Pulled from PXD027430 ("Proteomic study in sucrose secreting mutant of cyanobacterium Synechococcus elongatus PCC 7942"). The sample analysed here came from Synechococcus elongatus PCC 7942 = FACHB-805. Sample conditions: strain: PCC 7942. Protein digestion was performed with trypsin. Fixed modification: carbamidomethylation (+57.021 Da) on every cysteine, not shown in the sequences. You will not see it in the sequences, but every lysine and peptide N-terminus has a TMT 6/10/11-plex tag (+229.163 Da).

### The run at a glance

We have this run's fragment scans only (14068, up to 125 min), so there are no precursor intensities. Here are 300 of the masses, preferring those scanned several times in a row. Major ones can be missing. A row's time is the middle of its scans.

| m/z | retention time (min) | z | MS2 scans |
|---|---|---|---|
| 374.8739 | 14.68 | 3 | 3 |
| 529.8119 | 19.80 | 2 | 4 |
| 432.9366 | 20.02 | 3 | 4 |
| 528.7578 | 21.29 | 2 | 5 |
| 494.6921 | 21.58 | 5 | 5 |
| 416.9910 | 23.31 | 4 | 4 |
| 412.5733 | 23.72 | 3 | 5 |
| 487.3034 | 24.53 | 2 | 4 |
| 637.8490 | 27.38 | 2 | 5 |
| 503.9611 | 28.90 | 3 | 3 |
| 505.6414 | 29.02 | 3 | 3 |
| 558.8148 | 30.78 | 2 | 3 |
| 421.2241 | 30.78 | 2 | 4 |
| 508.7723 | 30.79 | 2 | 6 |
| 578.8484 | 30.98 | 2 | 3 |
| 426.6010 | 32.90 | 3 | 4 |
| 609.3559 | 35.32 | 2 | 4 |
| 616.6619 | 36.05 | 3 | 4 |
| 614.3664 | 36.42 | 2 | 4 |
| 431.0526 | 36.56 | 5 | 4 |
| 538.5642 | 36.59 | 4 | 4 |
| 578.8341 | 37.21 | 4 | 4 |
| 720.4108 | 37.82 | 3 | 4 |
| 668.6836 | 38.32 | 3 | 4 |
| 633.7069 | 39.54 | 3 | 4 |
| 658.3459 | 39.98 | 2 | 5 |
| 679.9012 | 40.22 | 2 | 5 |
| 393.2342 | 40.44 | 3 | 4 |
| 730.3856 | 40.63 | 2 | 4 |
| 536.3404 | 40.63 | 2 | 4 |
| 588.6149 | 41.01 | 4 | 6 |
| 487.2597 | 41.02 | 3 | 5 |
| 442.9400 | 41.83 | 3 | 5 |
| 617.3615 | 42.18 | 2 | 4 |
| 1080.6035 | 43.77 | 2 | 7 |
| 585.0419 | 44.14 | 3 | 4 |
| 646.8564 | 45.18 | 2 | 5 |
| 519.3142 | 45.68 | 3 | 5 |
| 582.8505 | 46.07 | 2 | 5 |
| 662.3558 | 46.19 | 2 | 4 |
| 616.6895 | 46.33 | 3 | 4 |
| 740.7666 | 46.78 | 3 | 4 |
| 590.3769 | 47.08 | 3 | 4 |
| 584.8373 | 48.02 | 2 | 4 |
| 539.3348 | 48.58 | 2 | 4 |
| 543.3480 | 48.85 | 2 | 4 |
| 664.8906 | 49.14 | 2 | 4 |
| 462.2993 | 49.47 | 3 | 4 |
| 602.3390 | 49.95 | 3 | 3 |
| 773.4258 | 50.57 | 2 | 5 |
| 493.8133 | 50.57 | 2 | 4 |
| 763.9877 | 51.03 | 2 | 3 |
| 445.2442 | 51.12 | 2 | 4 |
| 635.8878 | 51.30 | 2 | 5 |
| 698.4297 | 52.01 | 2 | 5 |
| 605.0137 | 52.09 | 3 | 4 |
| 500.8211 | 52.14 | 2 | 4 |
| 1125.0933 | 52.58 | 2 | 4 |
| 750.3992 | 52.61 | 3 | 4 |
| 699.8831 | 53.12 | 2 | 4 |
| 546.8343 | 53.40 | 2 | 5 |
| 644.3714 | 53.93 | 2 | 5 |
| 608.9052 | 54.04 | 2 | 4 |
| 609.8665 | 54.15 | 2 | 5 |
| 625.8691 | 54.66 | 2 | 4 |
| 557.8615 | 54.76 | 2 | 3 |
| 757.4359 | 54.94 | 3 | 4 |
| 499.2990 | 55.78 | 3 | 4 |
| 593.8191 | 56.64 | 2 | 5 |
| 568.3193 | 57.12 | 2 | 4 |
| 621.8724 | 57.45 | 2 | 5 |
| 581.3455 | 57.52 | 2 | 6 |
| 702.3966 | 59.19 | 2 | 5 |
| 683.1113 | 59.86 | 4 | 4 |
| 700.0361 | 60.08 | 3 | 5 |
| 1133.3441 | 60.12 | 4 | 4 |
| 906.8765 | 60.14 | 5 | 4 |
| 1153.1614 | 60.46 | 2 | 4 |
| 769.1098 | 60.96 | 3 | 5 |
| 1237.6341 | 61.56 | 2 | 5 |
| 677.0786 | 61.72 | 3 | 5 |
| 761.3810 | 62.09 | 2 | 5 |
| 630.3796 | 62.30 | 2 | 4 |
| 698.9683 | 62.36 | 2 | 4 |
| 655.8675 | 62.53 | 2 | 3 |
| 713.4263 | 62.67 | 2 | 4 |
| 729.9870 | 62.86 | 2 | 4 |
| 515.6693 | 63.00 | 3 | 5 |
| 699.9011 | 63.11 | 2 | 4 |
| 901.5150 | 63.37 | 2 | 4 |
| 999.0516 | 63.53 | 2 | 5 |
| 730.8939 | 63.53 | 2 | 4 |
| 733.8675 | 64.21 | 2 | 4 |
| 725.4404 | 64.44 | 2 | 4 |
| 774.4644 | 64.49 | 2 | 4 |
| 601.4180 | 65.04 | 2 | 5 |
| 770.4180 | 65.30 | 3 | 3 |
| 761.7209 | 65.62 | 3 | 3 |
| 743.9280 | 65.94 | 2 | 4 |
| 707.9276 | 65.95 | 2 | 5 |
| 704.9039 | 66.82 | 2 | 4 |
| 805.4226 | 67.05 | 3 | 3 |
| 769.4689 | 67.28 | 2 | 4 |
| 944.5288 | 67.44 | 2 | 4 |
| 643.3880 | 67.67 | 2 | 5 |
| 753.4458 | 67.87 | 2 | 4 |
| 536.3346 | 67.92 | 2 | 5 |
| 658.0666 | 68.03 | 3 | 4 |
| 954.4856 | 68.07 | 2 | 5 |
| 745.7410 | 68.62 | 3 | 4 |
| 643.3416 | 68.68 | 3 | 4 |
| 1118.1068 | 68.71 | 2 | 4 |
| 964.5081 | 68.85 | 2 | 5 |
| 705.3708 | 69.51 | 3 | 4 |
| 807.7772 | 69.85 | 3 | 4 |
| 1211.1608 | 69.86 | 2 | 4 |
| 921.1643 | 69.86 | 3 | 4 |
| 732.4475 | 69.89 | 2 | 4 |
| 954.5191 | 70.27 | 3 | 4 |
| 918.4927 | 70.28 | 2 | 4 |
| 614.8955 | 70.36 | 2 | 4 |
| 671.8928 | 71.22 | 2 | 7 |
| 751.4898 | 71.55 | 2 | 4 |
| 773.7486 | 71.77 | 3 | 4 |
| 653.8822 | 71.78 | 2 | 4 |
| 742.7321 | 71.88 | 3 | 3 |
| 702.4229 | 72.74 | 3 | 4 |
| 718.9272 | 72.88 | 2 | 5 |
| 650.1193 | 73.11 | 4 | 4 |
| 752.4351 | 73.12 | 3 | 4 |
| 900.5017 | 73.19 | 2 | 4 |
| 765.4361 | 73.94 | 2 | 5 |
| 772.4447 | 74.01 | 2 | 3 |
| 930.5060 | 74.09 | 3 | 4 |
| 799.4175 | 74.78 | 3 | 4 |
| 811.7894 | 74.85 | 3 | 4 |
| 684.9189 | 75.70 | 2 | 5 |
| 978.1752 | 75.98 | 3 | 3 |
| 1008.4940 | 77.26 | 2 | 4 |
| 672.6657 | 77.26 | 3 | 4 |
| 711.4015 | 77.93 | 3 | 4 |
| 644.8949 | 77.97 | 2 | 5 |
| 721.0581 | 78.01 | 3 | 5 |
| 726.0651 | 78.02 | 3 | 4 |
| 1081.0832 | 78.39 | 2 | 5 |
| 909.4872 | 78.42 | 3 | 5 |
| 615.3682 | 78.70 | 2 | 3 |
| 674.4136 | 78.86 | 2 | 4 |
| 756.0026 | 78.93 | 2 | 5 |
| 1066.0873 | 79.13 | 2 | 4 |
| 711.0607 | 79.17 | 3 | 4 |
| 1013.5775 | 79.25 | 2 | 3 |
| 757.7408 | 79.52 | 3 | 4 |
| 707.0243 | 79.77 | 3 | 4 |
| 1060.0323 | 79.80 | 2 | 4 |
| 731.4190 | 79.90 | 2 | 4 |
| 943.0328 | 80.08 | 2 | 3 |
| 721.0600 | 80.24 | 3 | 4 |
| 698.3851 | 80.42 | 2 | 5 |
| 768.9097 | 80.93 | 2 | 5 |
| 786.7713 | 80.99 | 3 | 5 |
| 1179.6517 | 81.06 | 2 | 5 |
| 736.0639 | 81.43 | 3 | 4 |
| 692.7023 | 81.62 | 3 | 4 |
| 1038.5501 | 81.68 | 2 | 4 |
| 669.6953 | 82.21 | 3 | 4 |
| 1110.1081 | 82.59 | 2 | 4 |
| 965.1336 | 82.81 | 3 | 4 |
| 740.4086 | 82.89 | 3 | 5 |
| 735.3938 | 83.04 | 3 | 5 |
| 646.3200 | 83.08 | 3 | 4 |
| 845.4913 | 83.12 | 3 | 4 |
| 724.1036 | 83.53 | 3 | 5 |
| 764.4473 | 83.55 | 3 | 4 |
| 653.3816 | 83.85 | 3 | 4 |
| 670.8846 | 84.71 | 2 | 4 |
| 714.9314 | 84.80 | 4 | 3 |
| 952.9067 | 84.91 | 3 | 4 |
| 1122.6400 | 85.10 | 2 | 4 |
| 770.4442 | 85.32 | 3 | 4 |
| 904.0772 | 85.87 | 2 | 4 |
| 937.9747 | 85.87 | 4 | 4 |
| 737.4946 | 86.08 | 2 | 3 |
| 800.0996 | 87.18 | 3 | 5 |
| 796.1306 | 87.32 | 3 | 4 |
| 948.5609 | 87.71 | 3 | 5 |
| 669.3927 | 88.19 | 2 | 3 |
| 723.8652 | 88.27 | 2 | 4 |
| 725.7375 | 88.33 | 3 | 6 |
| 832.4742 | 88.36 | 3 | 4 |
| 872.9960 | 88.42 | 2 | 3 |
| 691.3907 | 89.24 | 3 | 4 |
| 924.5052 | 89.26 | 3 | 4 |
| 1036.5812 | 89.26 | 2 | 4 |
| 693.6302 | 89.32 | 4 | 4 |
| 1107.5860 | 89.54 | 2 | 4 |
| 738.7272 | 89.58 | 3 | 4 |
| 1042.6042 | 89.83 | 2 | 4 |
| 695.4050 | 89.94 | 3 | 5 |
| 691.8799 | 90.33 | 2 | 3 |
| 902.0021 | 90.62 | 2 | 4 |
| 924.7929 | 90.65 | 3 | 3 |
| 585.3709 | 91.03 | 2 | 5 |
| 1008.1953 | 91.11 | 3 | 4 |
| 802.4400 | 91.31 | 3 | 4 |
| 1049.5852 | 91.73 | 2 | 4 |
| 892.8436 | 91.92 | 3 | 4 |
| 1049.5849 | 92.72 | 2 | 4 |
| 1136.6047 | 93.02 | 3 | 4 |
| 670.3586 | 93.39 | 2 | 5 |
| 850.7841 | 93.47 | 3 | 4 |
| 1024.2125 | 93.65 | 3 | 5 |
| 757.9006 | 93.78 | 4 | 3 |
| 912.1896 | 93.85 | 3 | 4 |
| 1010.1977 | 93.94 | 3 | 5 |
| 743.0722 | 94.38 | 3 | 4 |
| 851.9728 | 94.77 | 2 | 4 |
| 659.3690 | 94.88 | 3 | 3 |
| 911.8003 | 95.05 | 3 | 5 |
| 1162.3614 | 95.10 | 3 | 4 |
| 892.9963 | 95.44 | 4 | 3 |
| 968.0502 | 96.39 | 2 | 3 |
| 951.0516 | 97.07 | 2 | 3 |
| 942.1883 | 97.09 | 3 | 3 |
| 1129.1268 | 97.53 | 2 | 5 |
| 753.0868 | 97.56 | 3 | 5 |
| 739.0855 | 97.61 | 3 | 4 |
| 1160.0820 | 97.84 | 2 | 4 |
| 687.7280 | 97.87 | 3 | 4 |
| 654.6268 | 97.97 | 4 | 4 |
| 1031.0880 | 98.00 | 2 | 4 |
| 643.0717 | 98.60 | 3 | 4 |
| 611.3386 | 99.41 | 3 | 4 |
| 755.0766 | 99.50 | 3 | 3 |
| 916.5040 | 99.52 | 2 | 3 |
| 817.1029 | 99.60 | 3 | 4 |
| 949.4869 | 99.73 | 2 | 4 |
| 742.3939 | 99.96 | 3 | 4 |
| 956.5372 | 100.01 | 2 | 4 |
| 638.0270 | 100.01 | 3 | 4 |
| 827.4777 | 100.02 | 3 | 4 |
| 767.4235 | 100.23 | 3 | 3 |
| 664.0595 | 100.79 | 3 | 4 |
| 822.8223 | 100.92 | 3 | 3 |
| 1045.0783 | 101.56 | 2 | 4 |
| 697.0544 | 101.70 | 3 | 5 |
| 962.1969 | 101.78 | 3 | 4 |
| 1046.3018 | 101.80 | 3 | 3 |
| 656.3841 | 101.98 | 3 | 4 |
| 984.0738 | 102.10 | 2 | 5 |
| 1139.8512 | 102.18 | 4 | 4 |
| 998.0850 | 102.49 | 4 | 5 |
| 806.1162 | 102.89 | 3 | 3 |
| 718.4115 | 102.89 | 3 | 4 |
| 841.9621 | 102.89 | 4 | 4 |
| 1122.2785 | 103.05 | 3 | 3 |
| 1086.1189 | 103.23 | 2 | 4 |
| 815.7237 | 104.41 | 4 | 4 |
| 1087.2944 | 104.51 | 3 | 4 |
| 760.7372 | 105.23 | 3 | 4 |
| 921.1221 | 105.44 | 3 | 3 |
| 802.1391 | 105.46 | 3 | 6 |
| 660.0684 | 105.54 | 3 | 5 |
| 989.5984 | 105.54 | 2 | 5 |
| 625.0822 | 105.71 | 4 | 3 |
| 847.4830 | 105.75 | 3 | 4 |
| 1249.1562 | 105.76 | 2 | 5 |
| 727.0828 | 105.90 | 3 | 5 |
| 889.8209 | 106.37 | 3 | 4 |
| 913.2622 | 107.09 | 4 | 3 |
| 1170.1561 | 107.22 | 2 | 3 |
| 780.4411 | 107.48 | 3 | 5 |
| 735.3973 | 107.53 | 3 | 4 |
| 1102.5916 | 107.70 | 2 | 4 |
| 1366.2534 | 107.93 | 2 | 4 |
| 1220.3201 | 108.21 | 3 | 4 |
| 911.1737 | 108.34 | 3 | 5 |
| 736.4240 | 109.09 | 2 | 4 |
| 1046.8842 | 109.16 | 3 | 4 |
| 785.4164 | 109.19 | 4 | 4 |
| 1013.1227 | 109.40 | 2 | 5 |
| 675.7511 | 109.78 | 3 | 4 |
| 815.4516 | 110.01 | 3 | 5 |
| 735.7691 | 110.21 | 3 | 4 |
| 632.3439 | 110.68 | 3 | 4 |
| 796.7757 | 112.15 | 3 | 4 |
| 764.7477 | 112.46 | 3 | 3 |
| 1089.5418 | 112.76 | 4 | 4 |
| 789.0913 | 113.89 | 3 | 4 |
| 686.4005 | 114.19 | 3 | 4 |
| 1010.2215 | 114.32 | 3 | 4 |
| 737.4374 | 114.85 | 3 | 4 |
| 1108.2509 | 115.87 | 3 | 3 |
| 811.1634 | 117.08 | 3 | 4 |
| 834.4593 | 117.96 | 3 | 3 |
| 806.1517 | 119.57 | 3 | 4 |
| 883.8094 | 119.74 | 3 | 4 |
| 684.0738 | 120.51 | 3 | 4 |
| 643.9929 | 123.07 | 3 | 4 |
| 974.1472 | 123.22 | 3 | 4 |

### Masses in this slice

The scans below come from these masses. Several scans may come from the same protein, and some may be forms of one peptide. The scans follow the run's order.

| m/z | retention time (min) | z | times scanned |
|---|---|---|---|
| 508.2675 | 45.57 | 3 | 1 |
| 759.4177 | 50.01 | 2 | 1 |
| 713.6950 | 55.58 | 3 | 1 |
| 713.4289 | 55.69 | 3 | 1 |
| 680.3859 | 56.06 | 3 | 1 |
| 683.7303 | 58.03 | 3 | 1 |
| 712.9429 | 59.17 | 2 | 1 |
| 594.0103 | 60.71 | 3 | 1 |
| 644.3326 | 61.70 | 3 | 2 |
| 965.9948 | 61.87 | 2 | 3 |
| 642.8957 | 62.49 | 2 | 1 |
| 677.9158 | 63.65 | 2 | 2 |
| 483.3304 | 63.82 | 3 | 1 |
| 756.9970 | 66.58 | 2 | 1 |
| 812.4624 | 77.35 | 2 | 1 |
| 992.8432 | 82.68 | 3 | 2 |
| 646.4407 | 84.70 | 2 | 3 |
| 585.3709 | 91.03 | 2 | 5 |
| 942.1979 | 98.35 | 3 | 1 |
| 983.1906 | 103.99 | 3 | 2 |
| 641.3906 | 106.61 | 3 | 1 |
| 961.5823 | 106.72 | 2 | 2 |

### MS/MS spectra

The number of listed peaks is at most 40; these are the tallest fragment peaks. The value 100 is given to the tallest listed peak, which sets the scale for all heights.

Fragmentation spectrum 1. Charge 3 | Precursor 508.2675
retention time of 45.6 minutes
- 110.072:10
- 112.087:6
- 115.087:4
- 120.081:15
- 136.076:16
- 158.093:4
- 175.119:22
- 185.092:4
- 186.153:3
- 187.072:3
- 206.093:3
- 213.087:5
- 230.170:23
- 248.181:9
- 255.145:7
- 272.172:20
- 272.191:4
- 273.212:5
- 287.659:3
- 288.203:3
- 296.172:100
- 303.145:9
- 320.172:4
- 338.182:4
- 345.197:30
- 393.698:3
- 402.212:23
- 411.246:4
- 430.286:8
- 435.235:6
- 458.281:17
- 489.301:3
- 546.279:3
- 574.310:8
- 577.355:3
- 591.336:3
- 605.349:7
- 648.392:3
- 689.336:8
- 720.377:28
Proposed peptide: DIFDPDYRPR - almost certain
Source protein: Uncharacterized protein syc1184_c (syc1184_c, P08442)
Annotation:
* 175.119 = y1
* 272.172 = y2
* 591.336 = y4
* 296.172 = y4^2
* 402.212 = y6^2
* 345.197 = b1
* 458.281 = b2
* 605.349 = b3
* 720.377 = b4
* 158.093 = y1-NH3
* 255.145 = y2-NH3
* 411.246 = y3-NH3
* 574.310 = y4-NH3
* 287.659 = y4-NH3^2
* 689.336 = y5-NH3
* 393.698 = y6-NH3^2
* 430.286 = a2
* 577.355 = a3
* 185.092 = DP-CO internal
* 213.087 = DP internal
* 320.172 = YR internal
* 112.087 = imm. R-NH3
* 120.081 = imm. F
* 136.076 = imm. Y
* 230.170 = whole tag

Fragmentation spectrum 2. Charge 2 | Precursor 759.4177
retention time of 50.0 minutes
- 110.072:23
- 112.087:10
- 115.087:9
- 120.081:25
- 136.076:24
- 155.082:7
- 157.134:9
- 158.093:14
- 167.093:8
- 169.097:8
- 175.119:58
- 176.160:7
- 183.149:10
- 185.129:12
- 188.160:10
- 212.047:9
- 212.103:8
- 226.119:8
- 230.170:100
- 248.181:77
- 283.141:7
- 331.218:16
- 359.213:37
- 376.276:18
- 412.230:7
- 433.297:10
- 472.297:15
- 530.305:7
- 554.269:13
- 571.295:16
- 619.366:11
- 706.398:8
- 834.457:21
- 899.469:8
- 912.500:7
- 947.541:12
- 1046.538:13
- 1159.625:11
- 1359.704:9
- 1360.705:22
Proposed peptide: EIFSQLPANNR - almost certain
Source protein: Uncharacterized protein syc1184_c (syc1184_c, P08442)
Annotation:
* 175.119 = y1
* 571.295 = y5
* 899.469 = y8
* 1046.538 = y9
* 1159.625 = y10
* 359.213 = b1
* 472.297 = b2
* 619.366 = b3
* 706.398 = b4
* 834.457 = b5
* 947.541 = b6
* 158.093 = y1-NH3
* 554.269 = y5-NH3
* 331.218 = a1
* 283.141 = PAN internal
* 112.087 = imm. R-NH3
* 120.081 = imm. F
* 230.170 = whole tag

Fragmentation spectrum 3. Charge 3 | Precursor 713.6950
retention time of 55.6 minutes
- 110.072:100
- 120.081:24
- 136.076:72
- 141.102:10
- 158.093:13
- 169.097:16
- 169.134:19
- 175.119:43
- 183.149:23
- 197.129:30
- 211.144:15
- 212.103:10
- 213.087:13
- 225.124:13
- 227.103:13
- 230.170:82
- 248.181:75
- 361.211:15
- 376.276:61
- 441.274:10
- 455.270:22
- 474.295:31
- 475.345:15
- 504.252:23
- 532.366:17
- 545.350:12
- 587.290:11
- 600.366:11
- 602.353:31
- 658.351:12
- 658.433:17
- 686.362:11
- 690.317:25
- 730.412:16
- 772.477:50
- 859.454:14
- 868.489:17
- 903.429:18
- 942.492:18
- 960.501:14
Proposed peptide: MIQQETYLNVADNSGAR - almost certain
Source protein: Large ribosomal subunit protein uL14 (rplN, Q31L17)
Annotation:
* 175.119 = y1
* 504.252 = y5
* 690.317 = y7
* 903.429 = y9
* 361.211 = b1
* 474.295 = b2
* 602.353 = b3
* 730.412 = b4
* 859.454 = b5
* 960.501 = b6
* 158.093 = y1-NH3
* 942.492 = b6-H2O
* 136.076 = imm. Y
* 230.170 = whole tag
Further peaks fit a co-eluting peptide: TTLLNHILTNQQGVK, 3+, precursor 713.43. Ions: y1 376.276, y2 475.345, y3 532.366, b3 545.350, b4 658.433, b5 772.477

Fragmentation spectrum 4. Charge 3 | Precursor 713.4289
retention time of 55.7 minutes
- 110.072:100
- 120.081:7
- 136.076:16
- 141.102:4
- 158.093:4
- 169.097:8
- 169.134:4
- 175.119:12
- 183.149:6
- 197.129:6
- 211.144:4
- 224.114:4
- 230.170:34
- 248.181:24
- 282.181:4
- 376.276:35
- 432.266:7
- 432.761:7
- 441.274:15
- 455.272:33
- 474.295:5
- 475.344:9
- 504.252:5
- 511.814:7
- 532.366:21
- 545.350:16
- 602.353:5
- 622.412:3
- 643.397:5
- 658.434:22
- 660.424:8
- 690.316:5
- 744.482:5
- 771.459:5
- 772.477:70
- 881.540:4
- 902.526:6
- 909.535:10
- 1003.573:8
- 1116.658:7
Proposed peptide: TTLLNHILTNQQGVK - almost certain
Source protein: CobW C-terminal domain-containing protein (Synpcc7942_0956, Q31PN3)
Annotation:
* 376.276 = y1
* 475.344 = y2
* 532.366 = y3
* 660.424 = y4
* 902.526 = y6
* 1003.573 = y7
* 1116.658 = y8
* 432.266 = b2
* 545.350 = b3
* 658.434 = b4
* 772.477 = b5
* 909.535 = b6
* 455.272 = b6^2
* 511.814 = b7^2
* 643.397 = y4-NH3
* 771.459 = y5-NH3
* 744.482 = a5
* 881.540 = a6
* 110.072 = imm. H
* 230.170 = whole tag

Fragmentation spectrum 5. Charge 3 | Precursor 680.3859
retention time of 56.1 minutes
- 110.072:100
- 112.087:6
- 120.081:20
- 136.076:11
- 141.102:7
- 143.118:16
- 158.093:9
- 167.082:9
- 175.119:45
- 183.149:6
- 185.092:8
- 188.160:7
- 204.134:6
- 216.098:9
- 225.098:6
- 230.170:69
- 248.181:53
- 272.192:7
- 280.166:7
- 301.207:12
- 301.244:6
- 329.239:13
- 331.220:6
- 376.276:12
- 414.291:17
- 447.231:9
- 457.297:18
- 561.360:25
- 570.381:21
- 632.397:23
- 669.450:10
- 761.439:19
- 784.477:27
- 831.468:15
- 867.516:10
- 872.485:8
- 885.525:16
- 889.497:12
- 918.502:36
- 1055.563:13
Proposed peptide: VQLVDTVHSGANTLLSR - almost certain
Source protein: Cyclic nucleotide-binding domain (cNMP-BD) protein (Synpcc7942_1905, Q31LY4)
Annotation:
* 175.119 = y1
* 831.468 = y8
* 918.502 = y9
* 1055.563 = y10
* 329.239 = b1
* 457.297 = b2
* 570.381 = b3
* 669.450 = b4
* 784.477 = b5
* 885.525 = b6
* 889.497 = b15^2
* 158.093 = y1-NH3
* 867.516 = b6-H2O
* 301.244 = a1
* 216.098 = NT internal
* 225.098 = HS internal
* 110.072 = imm. H
* 112.087 = imm. R-NH3
* 230.170 = whole tag

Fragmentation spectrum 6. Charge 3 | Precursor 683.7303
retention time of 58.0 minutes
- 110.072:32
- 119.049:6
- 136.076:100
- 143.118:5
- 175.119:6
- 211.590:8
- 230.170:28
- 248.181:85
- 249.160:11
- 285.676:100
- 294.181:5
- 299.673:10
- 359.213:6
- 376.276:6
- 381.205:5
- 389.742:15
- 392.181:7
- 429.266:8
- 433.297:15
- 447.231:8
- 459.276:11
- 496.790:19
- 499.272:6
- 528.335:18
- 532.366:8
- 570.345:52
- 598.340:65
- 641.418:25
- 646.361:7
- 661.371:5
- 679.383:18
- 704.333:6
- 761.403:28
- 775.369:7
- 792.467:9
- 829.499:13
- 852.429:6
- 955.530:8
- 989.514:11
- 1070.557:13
Proposed peptide: AQVIHVDIDPAEVGK - almost certain
Source protein: Acetolactate synthase (Synpcc7942_0139, Q31RZ8)
Annotation:
* 376.276 = y1
* 433.297 = y2
* 532.366 = y3
* 829.499 = y6
* 429.266 = b2
* 528.335 = b3
* 641.418 = b4
* 389.742 = b5^2
* 496.790 = b7^2
* 110.072 = imm. H
* 230.170 = whole tag

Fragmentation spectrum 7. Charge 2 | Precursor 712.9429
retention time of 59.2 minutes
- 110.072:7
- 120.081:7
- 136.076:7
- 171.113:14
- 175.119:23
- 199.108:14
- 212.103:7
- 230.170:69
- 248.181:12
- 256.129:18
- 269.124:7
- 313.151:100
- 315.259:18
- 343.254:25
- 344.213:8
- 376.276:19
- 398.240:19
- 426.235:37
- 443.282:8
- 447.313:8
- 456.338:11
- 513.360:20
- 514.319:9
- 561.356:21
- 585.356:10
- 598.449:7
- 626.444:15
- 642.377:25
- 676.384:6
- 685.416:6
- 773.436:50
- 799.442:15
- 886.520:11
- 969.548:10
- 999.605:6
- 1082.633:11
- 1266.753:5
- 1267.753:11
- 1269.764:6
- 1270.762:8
Proposed peptide: LLGLPAGTVAQR - highly likely
Source protein: Cyclic nucleotide-binding domain (cNMP-BD) protein (Synpcc7942_1905, Q31LY4)
Annotation:
* 175.119 = y1
* 799.442 = y8
* 969.548 = y10
* 1082.633 = y11
* 343.254 = b1
* 456.338 = b2
* 513.360 = b3
* 626.444 = b4
* 315.259 = a1
* 598.449 = a4
* 426.235 = PAGTV internal
* 230.170 = whole tag

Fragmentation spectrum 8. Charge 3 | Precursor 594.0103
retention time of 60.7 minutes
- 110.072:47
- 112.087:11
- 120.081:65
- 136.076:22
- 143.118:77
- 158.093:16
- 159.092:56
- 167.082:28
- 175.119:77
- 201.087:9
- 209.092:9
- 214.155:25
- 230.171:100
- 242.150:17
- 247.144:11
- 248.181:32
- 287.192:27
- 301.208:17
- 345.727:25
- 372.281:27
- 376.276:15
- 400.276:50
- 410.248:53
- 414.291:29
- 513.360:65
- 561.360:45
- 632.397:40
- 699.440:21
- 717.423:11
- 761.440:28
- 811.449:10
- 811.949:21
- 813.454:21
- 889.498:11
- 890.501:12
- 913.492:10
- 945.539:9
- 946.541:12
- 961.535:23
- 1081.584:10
Proposed peptide: GILWFDESAKR - almost certain
Source protein: CobW C-terminal domain-containing protein (Synpcc7942_0956, Q31PN3)
Annotation:
* 175.119 = y1
* 345.727 = y4^2
* 410.248 = y5^2
* 1081.584 = y7
* 287.192 = b1
* 400.276 = b2
* 513.360 = b3
* 699.440 = b4
* 961.535 = b6
* 158.093 = y1-NH3
* 372.281 = a2
* 112.087 = imm. R-NH3
* 120.081 = imm. F
* 159.092 = imm. W
* 230.171 = whole tag

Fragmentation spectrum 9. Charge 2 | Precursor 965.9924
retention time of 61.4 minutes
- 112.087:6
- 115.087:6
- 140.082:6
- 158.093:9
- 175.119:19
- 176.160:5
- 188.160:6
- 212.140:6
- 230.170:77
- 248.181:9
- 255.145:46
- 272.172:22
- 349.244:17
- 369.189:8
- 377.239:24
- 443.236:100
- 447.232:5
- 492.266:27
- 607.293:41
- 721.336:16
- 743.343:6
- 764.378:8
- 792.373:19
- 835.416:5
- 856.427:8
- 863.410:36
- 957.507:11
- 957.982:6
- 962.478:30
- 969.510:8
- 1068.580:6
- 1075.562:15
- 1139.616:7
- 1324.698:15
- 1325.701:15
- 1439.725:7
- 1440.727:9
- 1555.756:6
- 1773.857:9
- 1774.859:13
Proposed peptide: FDDNAAVIINADGNPR - almost certain
Source protein: Large ribosomal subunit protein uL14 (rplN, Q31L17)
Annotation:
* 175.119 = y1
* 272.172 = y2
* 443.236 = y4
* 743.343 = y7
* 856.427 = y8
* 969.510 = y9
* 1068.580 = y10
* 1139.616 = y11
* 1324.698 = y13
* 1439.725 = y14
* 377.239 = b1
* 492.266 = b2
* 607.293 = b3
* 721.336 = b4
* 792.373 = b5
* 863.410 = b6
* 962.478 = b7
* 1075.562 = b8
* 158.093 = y1-NH3
* 255.145 = y2-NH3
* 369.189 = y3-NH3
* 349.244 = a1
* 764.378 = a5
* 835.416 = a6
* 112.087 = imm. R-NH3
* 230.170 = whole tag
* 1325.701 = y13 M+1
* 1440.727 = y14 M+1

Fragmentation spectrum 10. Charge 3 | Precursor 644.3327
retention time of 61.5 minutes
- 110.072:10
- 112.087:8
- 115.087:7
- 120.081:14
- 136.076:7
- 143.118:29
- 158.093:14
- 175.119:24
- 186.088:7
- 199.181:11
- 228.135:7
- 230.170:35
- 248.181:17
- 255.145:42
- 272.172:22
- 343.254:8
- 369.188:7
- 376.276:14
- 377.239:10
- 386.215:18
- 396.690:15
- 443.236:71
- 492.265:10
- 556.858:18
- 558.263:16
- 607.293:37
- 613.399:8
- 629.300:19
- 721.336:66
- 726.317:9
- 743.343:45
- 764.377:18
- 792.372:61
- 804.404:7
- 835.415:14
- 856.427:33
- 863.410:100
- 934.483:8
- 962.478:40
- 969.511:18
The same neutral mass as scan 9, in a different charge state and at about the same time. Shared peaks include scan 9's b6, b7, y1, y2, y4, y7, y8 and y9.
Proposed peptide: FDDNAAVIINADGNPR - almost certain
Source protein: Large ribosomal subunit protein uL14 (rplN, Q31L17)
Annotation:
* 175.119 = y1
* 272.172 = y2
* 386.215 = y3
* 443.236 = y4
* 558.263 = y5
* 629.300 = y6
* 743.343 = y7
* 856.427 = y8
* 969.511 = y9
* 377.239 = b1
* 492.265 = b2
* 607.293 = b3
* 721.336 = b4
* 792.372 = b5
* 863.410 = b6
* 962.478 = b7
* 158.093 = y1-NH3
* 255.145 = y2-NH3
* 369.188 = y3-NH3
* 726.317 = y7-NH3
* 764.377 = a5
* 835.415 = a6
* 934.483 = a7
* 186.088 = NA internal
* 228.135 = IN internal
* 112.087 = imm. R-NH3
* 120.081 = imm. F
* 230.170 = whole tag

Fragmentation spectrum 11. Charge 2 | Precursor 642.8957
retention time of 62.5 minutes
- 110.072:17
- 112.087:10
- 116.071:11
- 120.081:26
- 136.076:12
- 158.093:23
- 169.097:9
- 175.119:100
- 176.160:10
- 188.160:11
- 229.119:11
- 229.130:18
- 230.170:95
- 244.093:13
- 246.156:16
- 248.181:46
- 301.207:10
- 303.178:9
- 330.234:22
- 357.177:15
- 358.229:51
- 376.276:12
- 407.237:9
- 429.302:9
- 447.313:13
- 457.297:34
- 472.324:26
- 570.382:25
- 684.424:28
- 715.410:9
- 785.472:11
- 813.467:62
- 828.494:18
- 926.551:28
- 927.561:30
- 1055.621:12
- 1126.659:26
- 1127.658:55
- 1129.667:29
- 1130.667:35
Proposed peptide: QVLNELLAR - almost certain
Source protein: Acetolactate synthase (Synpcc7942_0139, Q31RZ8)
Annotation:
* 175.119 = y1
* 246.156 = y2
* 472.324 = y4
* 715.410 = y6
* 828.494 = y7
* 927.561 = y8
* 358.229 = b1
* 457.297 = b2
* 570.382 = b3
* 684.424 = b4
* 813.467 = b5
* 926.551 = b6
* 158.093 = y1-NH3
* 229.130 = y2-NH3
* 330.234 = a1
* 429.302 = a2
* 785.472 = a5
* 244.093 = NE internal
* 357.177 = LNE internal
* 112.087 = imm. R-NH3
* 230.170 = whole tag

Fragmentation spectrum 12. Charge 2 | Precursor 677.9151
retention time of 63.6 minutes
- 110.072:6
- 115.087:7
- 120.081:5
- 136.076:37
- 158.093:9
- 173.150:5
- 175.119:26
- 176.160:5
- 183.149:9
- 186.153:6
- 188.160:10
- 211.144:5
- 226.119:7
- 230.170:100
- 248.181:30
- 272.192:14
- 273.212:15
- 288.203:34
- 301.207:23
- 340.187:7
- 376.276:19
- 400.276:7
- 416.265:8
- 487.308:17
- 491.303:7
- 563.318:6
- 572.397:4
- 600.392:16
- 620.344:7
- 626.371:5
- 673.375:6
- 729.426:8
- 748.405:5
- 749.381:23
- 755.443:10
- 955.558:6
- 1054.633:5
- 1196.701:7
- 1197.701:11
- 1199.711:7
Proposed peptide: AVSIPIELGAR - almost certain
Source protein: DUF3067 domain-containing protein (Synpcc7942_1077, Q31PB2)
Annotation:
* 175.119 = y1
* 416.265 = y4
* 755.443 = y7
* 955.558 = y9
* 1054.633 = y10
* 301.207 = b1
* 400.276 = b2
* 487.308 = b3
* 600.392 = b4
* 158.093 = y1-NH3
* 273.212 = a1
* 572.397 = a4
* 340.187 = PIE internal
* 230.170 = whole tag

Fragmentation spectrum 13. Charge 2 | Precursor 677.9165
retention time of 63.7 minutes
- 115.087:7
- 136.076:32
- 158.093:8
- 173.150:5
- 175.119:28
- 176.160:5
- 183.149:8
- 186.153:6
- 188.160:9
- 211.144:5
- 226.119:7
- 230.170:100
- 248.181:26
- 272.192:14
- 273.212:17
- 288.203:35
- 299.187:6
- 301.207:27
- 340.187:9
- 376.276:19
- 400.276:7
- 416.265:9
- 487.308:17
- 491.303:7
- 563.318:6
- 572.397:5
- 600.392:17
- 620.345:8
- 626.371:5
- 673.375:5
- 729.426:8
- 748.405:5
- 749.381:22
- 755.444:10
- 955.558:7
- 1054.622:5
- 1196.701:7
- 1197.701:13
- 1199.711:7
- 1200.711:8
Same precursor as scan 12 and at about the same time. Recurring here: scan 12's b2, b3, b4, y1, y4, y7, y9 and y10.
Proposed peptide: AVSIPIELGAR - almost certain
Source protein: DUF3067 domain-containing protein (Synpcc7942_1077, Q31PB2)
Annotation:
* 175.119 = y1
* 416.265 = y4
* 755.444 = y7
* 955.558 = y9
* 1054.622 = y10
* 301.207 = b1
* 400.276 = b2
* 487.308 = b3
* 600.392 = b4
* 158.093 = y1-NH3
* 273.212 = a1
* 572.397 = a4
* 340.187 = PIE internal
* 230.170 = whole tag

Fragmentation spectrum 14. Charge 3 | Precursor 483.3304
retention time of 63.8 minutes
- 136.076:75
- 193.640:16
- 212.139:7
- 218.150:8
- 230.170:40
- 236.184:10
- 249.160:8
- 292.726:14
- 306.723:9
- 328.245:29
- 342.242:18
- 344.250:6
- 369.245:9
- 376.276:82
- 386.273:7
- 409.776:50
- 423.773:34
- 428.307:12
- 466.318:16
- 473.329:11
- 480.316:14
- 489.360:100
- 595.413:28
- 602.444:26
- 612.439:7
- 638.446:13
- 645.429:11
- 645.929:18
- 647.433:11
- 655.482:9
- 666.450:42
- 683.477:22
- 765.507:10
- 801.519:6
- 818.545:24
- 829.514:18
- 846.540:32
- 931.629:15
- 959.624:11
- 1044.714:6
Proposed peptide: RLLAYILK - almost certain
Source protein: Small ribosomal subunit protein uS15 (rpsO, Q31KU0)
Annotation:
* 376.276 = y1
* 489.360 = y2
* 602.444 = y3
* 765.507 = y4
* 386.273 = b1
* 193.640 = b1^2
* 612.439 = b3
* 306.723 = b3^2
* 683.477 = b4
* 342.242 = b4^2
* 846.540 = b5
* 423.773 = b5^2
* 959.624 = b6
* 480.316 = b6^2
* 595.413 = b3-NH3
* 666.450 = b4-NH3
* 829.514 = b5-NH3
* 655.482 = a4
* 818.545 = a5
* 931.629 = a6
* 136.076 = imm. Y
* 230.170 = whole tag

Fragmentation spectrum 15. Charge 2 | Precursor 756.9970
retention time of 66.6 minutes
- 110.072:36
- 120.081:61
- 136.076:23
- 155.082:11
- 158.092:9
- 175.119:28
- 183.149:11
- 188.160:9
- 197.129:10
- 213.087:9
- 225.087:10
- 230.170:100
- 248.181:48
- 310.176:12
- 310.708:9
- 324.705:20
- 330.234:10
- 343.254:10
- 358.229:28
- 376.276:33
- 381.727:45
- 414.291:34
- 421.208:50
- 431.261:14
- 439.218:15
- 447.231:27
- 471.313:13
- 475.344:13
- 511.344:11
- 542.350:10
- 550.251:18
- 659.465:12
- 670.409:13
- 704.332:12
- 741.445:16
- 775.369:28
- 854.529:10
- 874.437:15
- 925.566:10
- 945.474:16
Proposed peptide: QIAQAIALVK - almost certain
Source protein: Acetolactate synthase (Synpcc7942_0139, Q31RZ8)
Annotation:
* 376.276 = y1
* 475.344 = y2
* 659.465 = y4
* 358.229 = b1
* 471.313 = b2
* 542.350 = b3
* 670.409 = b4
* 741.445 = b5
* 854.529 = b6
* 925.566 = b7
* 330.234 = a1
* 230.170 = whole tag

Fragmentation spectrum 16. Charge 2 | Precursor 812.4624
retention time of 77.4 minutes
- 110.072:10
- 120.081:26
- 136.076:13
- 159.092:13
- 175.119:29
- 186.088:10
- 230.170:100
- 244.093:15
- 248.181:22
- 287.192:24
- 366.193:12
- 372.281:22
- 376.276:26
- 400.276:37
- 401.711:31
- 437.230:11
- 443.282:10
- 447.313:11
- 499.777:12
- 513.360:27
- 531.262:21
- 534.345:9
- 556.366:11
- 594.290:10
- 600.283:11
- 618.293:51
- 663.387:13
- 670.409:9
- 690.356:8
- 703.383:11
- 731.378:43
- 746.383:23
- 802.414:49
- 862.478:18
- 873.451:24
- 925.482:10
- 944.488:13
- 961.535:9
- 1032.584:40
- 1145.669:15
Relative to scan 8, the neutral mass is about 156.10 Da lighter. The peaks in common include that scan's b1, b2, b3 and b6. Moved by the same mass: scan 8's y7 to 925.482 (y6 here).
Proposed peptide: GILWFDESAK - almost certain
Source protein: CobW C-terminal domain-containing protein (Synpcc7942_0956, Q31PN3)
Annotation:
* 376.276 = y1
* 447.313 = y2
* 534.345 = y3
* 663.387 = y4
* 925.482 = y6
* 287.192 = b1
* 400.276 = b2
* 513.360 = b3
* 961.535 = b6
* 372.281 = a2
* 120.081 = imm. F
* 159.092 = imm. W
* 230.170 = whole tag

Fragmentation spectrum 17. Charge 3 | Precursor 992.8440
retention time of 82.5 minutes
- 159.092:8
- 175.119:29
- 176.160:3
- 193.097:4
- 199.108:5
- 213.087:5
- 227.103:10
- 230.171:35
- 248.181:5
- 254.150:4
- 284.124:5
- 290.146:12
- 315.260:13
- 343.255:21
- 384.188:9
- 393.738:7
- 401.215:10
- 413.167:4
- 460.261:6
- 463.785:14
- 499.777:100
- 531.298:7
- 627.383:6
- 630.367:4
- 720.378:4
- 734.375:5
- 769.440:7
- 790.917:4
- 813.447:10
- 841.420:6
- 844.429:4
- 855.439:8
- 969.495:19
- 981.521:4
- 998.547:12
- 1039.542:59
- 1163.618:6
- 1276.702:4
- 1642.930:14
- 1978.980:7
Proposed peptide: TEAVRPDPEGWLELDPEGELLPER - almost certain
Source protein: Single-stranded nucleic acid binding R3H (Synpcc7942_1618, Q31MS1)
Annotation:
* 175.119 = y1
* 401.215 = y3
* 627.383 = y5
* 813.447 = y7
* 1039.542 = y9
* 1978.980 = y17
* 460.261 = b2
* 531.298 = b3
* 630.367 = b4
* 393.738 = b5^2
* 998.547 = b7
* 499.777 = b7^2
* 734.375 = b11^2
* 790.917 = b12^2
* 855.439 = b13^2
* 969.495 = b15^2
* 384.188 = y3-NH3
* 769.440 = b5-NH3
* 981.521 = b7-NH3
* 199.108 = PE-CO internal
* 213.087 = PD internal
* 227.103 = PE internal
* 284.124 = PEG internal
* 413.167 = PEGE internal
* 159.092 = imm. W
* 230.171 = whole tag

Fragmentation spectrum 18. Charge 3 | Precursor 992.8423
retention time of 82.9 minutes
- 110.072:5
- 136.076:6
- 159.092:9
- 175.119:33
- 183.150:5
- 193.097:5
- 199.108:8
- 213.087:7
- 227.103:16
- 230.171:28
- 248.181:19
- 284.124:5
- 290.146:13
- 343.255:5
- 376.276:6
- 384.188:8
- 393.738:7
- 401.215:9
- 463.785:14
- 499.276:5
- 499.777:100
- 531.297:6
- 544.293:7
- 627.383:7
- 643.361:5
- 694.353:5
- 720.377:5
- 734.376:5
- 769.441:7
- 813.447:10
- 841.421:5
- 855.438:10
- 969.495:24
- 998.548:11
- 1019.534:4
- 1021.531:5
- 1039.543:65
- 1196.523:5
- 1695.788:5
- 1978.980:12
Same precursor as scan 17 and at about the same time. Shared peaks include scan 17's b13^2, b15^2, y1, y3, y5, y7, y9 and y17.
Proposed peptide: TEAVRPDPEGWLELDPEGELLPER - highly likely
Source protein: Single-stranded nucleic acid binding R3H (Synpcc7942_1618, Q31MS1)
Annotation:
* 175.119 = y1
* 401.215 = y3
* 627.383 = y5
* 813.447 = y7
* 1039.543 = y9
* 1978.980 = y17
* 531.297 = b3
* 393.738 = b5^2
* 998.548 = b7
* 499.777 = b7^2
* 734.376 = b11^2
* 855.438 = b13^2
* 969.495 = b15^2
* 384.188 = y3-NH3
* 1021.531 = y9-H2O
* 769.441 = b5-NH3
* 199.108 = PE-CO internal
* 213.087 = PD internal
* 227.103 = PE internal
* 284.124 = PEG internal
* 159.092 = imm. W
* 230.171 = whole tag

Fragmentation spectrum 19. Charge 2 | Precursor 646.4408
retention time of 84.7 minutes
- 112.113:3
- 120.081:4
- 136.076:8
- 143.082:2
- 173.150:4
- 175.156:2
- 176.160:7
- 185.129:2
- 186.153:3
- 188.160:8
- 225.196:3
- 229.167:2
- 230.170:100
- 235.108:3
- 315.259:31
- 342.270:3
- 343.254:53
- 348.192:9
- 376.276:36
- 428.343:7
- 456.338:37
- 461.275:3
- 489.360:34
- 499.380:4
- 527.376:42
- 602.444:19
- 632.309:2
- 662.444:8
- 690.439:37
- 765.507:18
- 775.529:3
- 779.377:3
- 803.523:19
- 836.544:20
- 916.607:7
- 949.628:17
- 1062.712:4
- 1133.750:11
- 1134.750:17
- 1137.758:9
Compared with scan 14, this peptide measures about 156.10 Da lighter. The peaks in common include that scan's y1, y2, y3 and y4. Shifted by that mass: scan 14's b3 to 456.338 (b2 here), b4 to 527.376 (b3 here), b5 to 690.439 (b4 here), b6 to 803.523 (b5 here).
Proposed peptide: LLAYILK - almost certain
Source protein: Small ribosomal subunit protein uS15 (rpsO, Q31KU0)
Annotation:
* 376.276 = y1
* 489.360 = y2
* 602.444 = y3
* 765.507 = y4
* 836.544 = y5
* 949.628 = y6
* 343.254 = b1
* 456.338 = b2
* 527.376 = b3
* 690.439 = b4
* 803.523 = b5
* 916.607 = b6
* 315.259 = a1
* 428.343 = a2
* 499.380 = a3
* 662.444 = a4
* 775.529 = a5
* 185.129 = LA internal
* 235.108 = AY internal
* 348.192 = LAY internal
* 461.275 = LAYI internal
* 136.076 = imm. Y
* 230.170 = whole tag

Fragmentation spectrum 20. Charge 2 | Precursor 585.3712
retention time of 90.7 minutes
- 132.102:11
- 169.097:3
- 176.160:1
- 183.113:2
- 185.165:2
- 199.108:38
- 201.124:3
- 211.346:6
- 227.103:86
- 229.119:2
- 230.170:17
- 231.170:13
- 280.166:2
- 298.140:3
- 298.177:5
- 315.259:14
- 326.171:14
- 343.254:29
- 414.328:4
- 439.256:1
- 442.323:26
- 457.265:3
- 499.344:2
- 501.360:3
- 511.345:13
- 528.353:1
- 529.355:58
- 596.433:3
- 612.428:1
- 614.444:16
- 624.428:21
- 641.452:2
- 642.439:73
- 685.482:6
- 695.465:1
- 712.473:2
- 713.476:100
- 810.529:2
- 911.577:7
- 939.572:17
Proposed peptide: IVSLAPEVI - almost certain
Source protein: Large ribosomal subunit protein uL14 (rplN, Q31L17)
Annotation:
* 132.102 = y1
* 231.170 = y2
* 457.265 = y4
* 343.254 = b1
* 442.323 = b2
* 529.355 = b3
* 642.439 = b4
* 713.476 = b5
* 810.529 = b6
* 939.572 = b7
* 439.256 = y4-H2O
* 511.345 = b3-H2O
* 624.428 = b4-H2O
* 695.465 = b5-H2O
* 315.259 = a1
* 414.328 = a2
* 501.360 = a3
* 614.444 = a4
* 685.482 = a5
* 911.577 = a7
* 169.097 = AP internal
* 183.113 = SL-H2O internal
* 199.108 = PE-CO internal
* 201.124 = SL internal
* 227.103 = PE internal
* 229.119 = EV internal
* 298.140 = APE internal
* 326.171 = PEV internal
* 230.170 = whole tag

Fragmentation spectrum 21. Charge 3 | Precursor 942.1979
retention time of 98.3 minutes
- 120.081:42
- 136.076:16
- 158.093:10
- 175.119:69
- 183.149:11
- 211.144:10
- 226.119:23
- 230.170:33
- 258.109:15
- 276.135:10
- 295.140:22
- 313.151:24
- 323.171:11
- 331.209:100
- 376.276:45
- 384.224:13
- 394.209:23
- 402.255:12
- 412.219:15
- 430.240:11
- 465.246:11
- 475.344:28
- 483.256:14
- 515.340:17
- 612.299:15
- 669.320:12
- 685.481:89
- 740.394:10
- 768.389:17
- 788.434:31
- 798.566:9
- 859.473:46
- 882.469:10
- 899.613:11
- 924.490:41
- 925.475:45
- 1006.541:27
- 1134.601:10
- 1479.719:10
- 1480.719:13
Proposed peptide: TAIGTDAFQETDIYGITLPIVK - almost certain
Source protein: Acetolactate synthase (Synpcc7942_0139, Q31RZ8)
Annotation:
* 376.276 = y1
* 475.344 = y2
* 685.481 = y4
* 798.566 = y5
* 899.613 = y6
* 402.255 = b2
* 515.340 = b3
* 788.434 = b6
* 859.473 = b7
* 1006.541 = b8
* 1134.601 = b9
* 1479.719 = b12
* 183.149 = LP-CO internal
* 211.144 = LP internal
* 258.109 = QE internal
* 276.135 = FQ internal
* 120.081 = imm. F
* 136.076 = imm. Y
* 230.170 = whole tag
* 1480.719 = b12 M+1

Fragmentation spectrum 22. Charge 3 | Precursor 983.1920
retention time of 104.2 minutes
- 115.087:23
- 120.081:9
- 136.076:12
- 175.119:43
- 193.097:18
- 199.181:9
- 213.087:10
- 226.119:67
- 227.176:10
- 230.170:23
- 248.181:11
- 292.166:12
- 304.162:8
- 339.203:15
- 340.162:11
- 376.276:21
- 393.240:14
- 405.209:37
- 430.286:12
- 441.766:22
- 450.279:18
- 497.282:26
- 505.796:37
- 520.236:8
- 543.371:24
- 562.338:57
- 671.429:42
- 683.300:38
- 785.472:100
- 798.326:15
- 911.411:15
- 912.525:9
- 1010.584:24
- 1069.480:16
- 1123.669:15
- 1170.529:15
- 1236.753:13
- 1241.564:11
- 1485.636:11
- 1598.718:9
Proposed peptide: TVLQNPQLLILDEATSALDYDTER - almost certain
Source protein: Cyclic nucleotide-binding domain (cNMP-BD) protein (Synpcc7942_1905, Q31LY4)
Annotation:
* 175.119 = y1
* 304.162 = y2
* 405.209 = y3
* 520.236 = y4
* 683.300 = y5
* 798.326 = y6
* 911.411 = y7
* 1069.480 = y9
* 1170.529 = y10
* 1241.564 = y11
* 1485.636 = y13
* 1598.718 = y14
* 430.286 = b2
* 543.371 = b3
* 671.429 = b4
* 785.472 = b5
* 1010.584 = b7
* 1123.669 = b8
* 1236.753 = b9
* 199.181 = LL-CO internal
* 226.119 = PQ internal
* 227.176 = LL internal
* 339.203 = PQL internal
* 340.162 = QNP internal
* 136.076 = imm. Y
* 230.170 = whole tag

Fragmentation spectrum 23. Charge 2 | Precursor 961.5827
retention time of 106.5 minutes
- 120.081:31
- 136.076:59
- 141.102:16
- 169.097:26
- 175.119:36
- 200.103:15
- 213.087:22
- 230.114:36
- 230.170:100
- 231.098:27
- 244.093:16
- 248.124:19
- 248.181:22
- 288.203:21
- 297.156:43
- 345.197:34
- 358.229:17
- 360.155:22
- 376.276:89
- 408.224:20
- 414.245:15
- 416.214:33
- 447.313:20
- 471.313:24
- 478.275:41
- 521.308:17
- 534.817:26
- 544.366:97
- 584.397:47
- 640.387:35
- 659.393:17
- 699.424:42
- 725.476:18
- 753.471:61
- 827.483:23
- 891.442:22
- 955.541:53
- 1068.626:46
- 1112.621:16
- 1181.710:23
Proposed peptide: QLIDQQLILLVPAQT - almost certain
Source protein: Uncharacterized protein syc1184_c (syc1184_c, P08442)
Annotation:
* 248.124 = y2
* 416.214 = y4
* 358.229 = b1
* 471.313 = b2
* 584.397 = b3
* 699.424 = b4
* 827.483 = b5
* 955.541 = b6
* 1068.626 = b7
* 1181.710 = b8
* 230.114 = y2-H2O
* 231.098 = y2-NH3
* 297.156 = PAQ internal
* 230.170 = whole tag

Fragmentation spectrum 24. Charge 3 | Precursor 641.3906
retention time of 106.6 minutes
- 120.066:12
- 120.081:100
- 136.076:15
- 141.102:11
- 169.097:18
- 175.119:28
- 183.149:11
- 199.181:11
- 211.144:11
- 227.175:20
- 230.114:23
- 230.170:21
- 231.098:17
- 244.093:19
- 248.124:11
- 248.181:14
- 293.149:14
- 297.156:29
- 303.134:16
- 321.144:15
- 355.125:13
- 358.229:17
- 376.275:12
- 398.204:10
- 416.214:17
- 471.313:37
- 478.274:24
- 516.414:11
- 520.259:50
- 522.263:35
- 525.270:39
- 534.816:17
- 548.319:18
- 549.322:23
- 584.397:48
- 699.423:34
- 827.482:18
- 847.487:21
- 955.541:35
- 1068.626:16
Same neutral mass as scan 23, in a different charge state and at about the same time. Shared peaks include scan 23's b2, b3, b4, b5, b6, b7, y2 and y4.
Proposed peptide: QLIDQQLILLVPAQT - almost certain
Source protein: Uncharacterized protein syc1184_c (syc1184_c, P08442)
Annotation:
* 120.066 = y1
* 248.124 = y2
* 416.214 = y4
* 358.229 = b1
* 471.313 = b2
* 584.397 = b3
* 699.423 = b4
* 827.482 = b5
* 955.541 = b6
* 1068.626 = b7
* 230.114 = y2-H2O
* 231.098 = y2-NH3
* 398.204 = y4-H2O
* 297.156 = PAQ internal
* 230.170 = whole tag

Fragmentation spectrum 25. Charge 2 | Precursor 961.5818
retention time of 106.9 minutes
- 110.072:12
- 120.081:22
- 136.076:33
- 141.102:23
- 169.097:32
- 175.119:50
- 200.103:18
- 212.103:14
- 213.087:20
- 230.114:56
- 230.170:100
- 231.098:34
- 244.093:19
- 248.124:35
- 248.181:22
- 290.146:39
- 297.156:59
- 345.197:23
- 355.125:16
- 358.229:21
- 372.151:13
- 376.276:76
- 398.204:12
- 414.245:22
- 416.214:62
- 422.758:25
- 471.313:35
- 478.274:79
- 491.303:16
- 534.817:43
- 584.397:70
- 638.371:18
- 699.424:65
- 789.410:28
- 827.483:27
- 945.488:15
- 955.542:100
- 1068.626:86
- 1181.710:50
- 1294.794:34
Same neutral mass as scan 24, at another charge and at about the same time. Recurring here: scan 24's b2, b3, b4, b5, b6, b7, y2 and y4.
Proposed peptide: QLIDQQLILLVPAQT - almost certain
Source protein: Uncharacterized protein syc1184_c (syc1184_c, P08442)
Annotation:
* 248.124 = y2
* 416.214 = y4
* 358.229 = b1
* 471.313 = b2
* 584.397 = b3
* 699.424 = b4
* 827.483 = b5
* 955.542 = b6
* 1068.626 = b7
* 1181.710 = b8
* 1294.794 = b9
* 230.114 = y2-H2O
* 231.098 = y2-NH3
* 398.204 = y4-H2O
* 141.102 = PA-CO internal
* 169.097 = PA internal
* 200.103 = AQ internal
* 244.093 = DQ internal
* 297.156 = PAQ internal
* 372.151 = DQQ internal
* 230.170 = whole tag

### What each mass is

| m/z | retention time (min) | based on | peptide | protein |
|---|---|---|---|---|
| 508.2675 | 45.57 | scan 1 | DIFDPDYRPR | syc1184_c |
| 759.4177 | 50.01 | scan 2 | EIFSQLPANNR | syc1184_c |
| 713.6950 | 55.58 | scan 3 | MIQQETYLNVADNSGAR | rplN |
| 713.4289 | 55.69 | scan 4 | TTLLNHILTNQQGVK | CobW C-terminal domain-containing protein (Q31PN3) |
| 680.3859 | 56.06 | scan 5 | VQLVDTVHSGANTLLSR | Cyclic nucleotide-binding domain (cNMP-BD) protein (Q31LY4) |
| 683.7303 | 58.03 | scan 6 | AQVIHVDIDPAEVGK | Acetolactate synthase (Q31RZ8) |
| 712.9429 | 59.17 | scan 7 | LLGLPAGTVAQR | Cyclic nucleotide-binding domain (cNMP-BD) protein (Q31LY4) |
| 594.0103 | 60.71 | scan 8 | GILWFDESAKR | CobW C-terminal domain-containing protein (Q31PN3) |
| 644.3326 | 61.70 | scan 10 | FDDNAAVIINADGNPR | rplN |
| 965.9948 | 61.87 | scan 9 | FDDNAAVIINADGNPR | rplN |
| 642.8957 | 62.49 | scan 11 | QVLNELLAR | Acetolactate synthase (Q31RZ8) |
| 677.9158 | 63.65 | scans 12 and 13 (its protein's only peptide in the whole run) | AVSIPIELGAR | DUF3067 domain-containing protein (Q31PB2) (rests on one peptide) |
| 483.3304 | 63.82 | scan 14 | RLLAYILK | rpsO |
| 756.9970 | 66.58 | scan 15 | QIAQAIALVK | Acetolactate synthase (Q31RZ8) |
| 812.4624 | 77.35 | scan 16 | GILWFDESAK | CobW C-terminal domain-containing protein (Q31PN3) |
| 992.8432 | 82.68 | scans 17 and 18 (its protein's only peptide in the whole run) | TEAVRPDPEGWLELDPEGELLPER | Single-stranded nucleic acid binding R3H (Q31MS1) (rests on one peptide) |
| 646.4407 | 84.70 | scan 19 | LLAYILK | rpsO |
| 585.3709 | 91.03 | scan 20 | IVSLAPEVI | rplN |
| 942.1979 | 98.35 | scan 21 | TAIGTDAFQETDIYGITLPIVK | Acetolactate synthase (Q31RZ8) |
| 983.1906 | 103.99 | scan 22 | TVLQNPQLLILDEATSALDYDTER | Cyclic nucleotide-binding domain (cNMP-BD) protein (Q31LY4) |
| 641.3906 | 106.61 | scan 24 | QLIDQQLILLVPAQT | syc1184_c |
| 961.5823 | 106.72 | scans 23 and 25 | QLIDQQLILLVPAQT | syc1184_c |

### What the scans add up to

- Scans 1, 2, 23, 24 and 25: 3 peptides of Uncharacterized protein syc1184_c (syc1184_c, P08442). These scans cover residues 213-223, 355-364 and 403-417 of its 417 residues.
- Scans 3, 9, 10 and 20: 3 peptides of Large ribosomal subunit protein uL14 (rplN, Q31L17). These scans cover residues 1-17, 78-93 and 113-121 of its 121 residues.
- Scans 4, 8 and 16: 3 peptides of CobW C-terminal domain-containing protein (Synpcc7942_0956, Q31PN3). These scans cover residues 33-47 and 312-322 of its 380 residues.
- Scans 5, 7 and 22: 3 peptides of Cyclic nucleotide-binding domain (cNMP-BD) protein (Synpcc7942_1905, Q31LY4). These scans cover residues 170-186, 222-233 and 911-934 of its 1000 residues.
- Scans 6, 11, 15 and 21: 4 peptides of Acetolactate synthase (Synpcc7942_0139, Q31RZ8). These scans cover residues 117-138, 206-215, 309-323 and 337-345 of its 612 residues.
- Scans 14 and 19: 2 peptides of Small ribosomal subunit protein uS15 (rpsO, Q31KU0). These scans cover residues 65-72 of its 89 residues.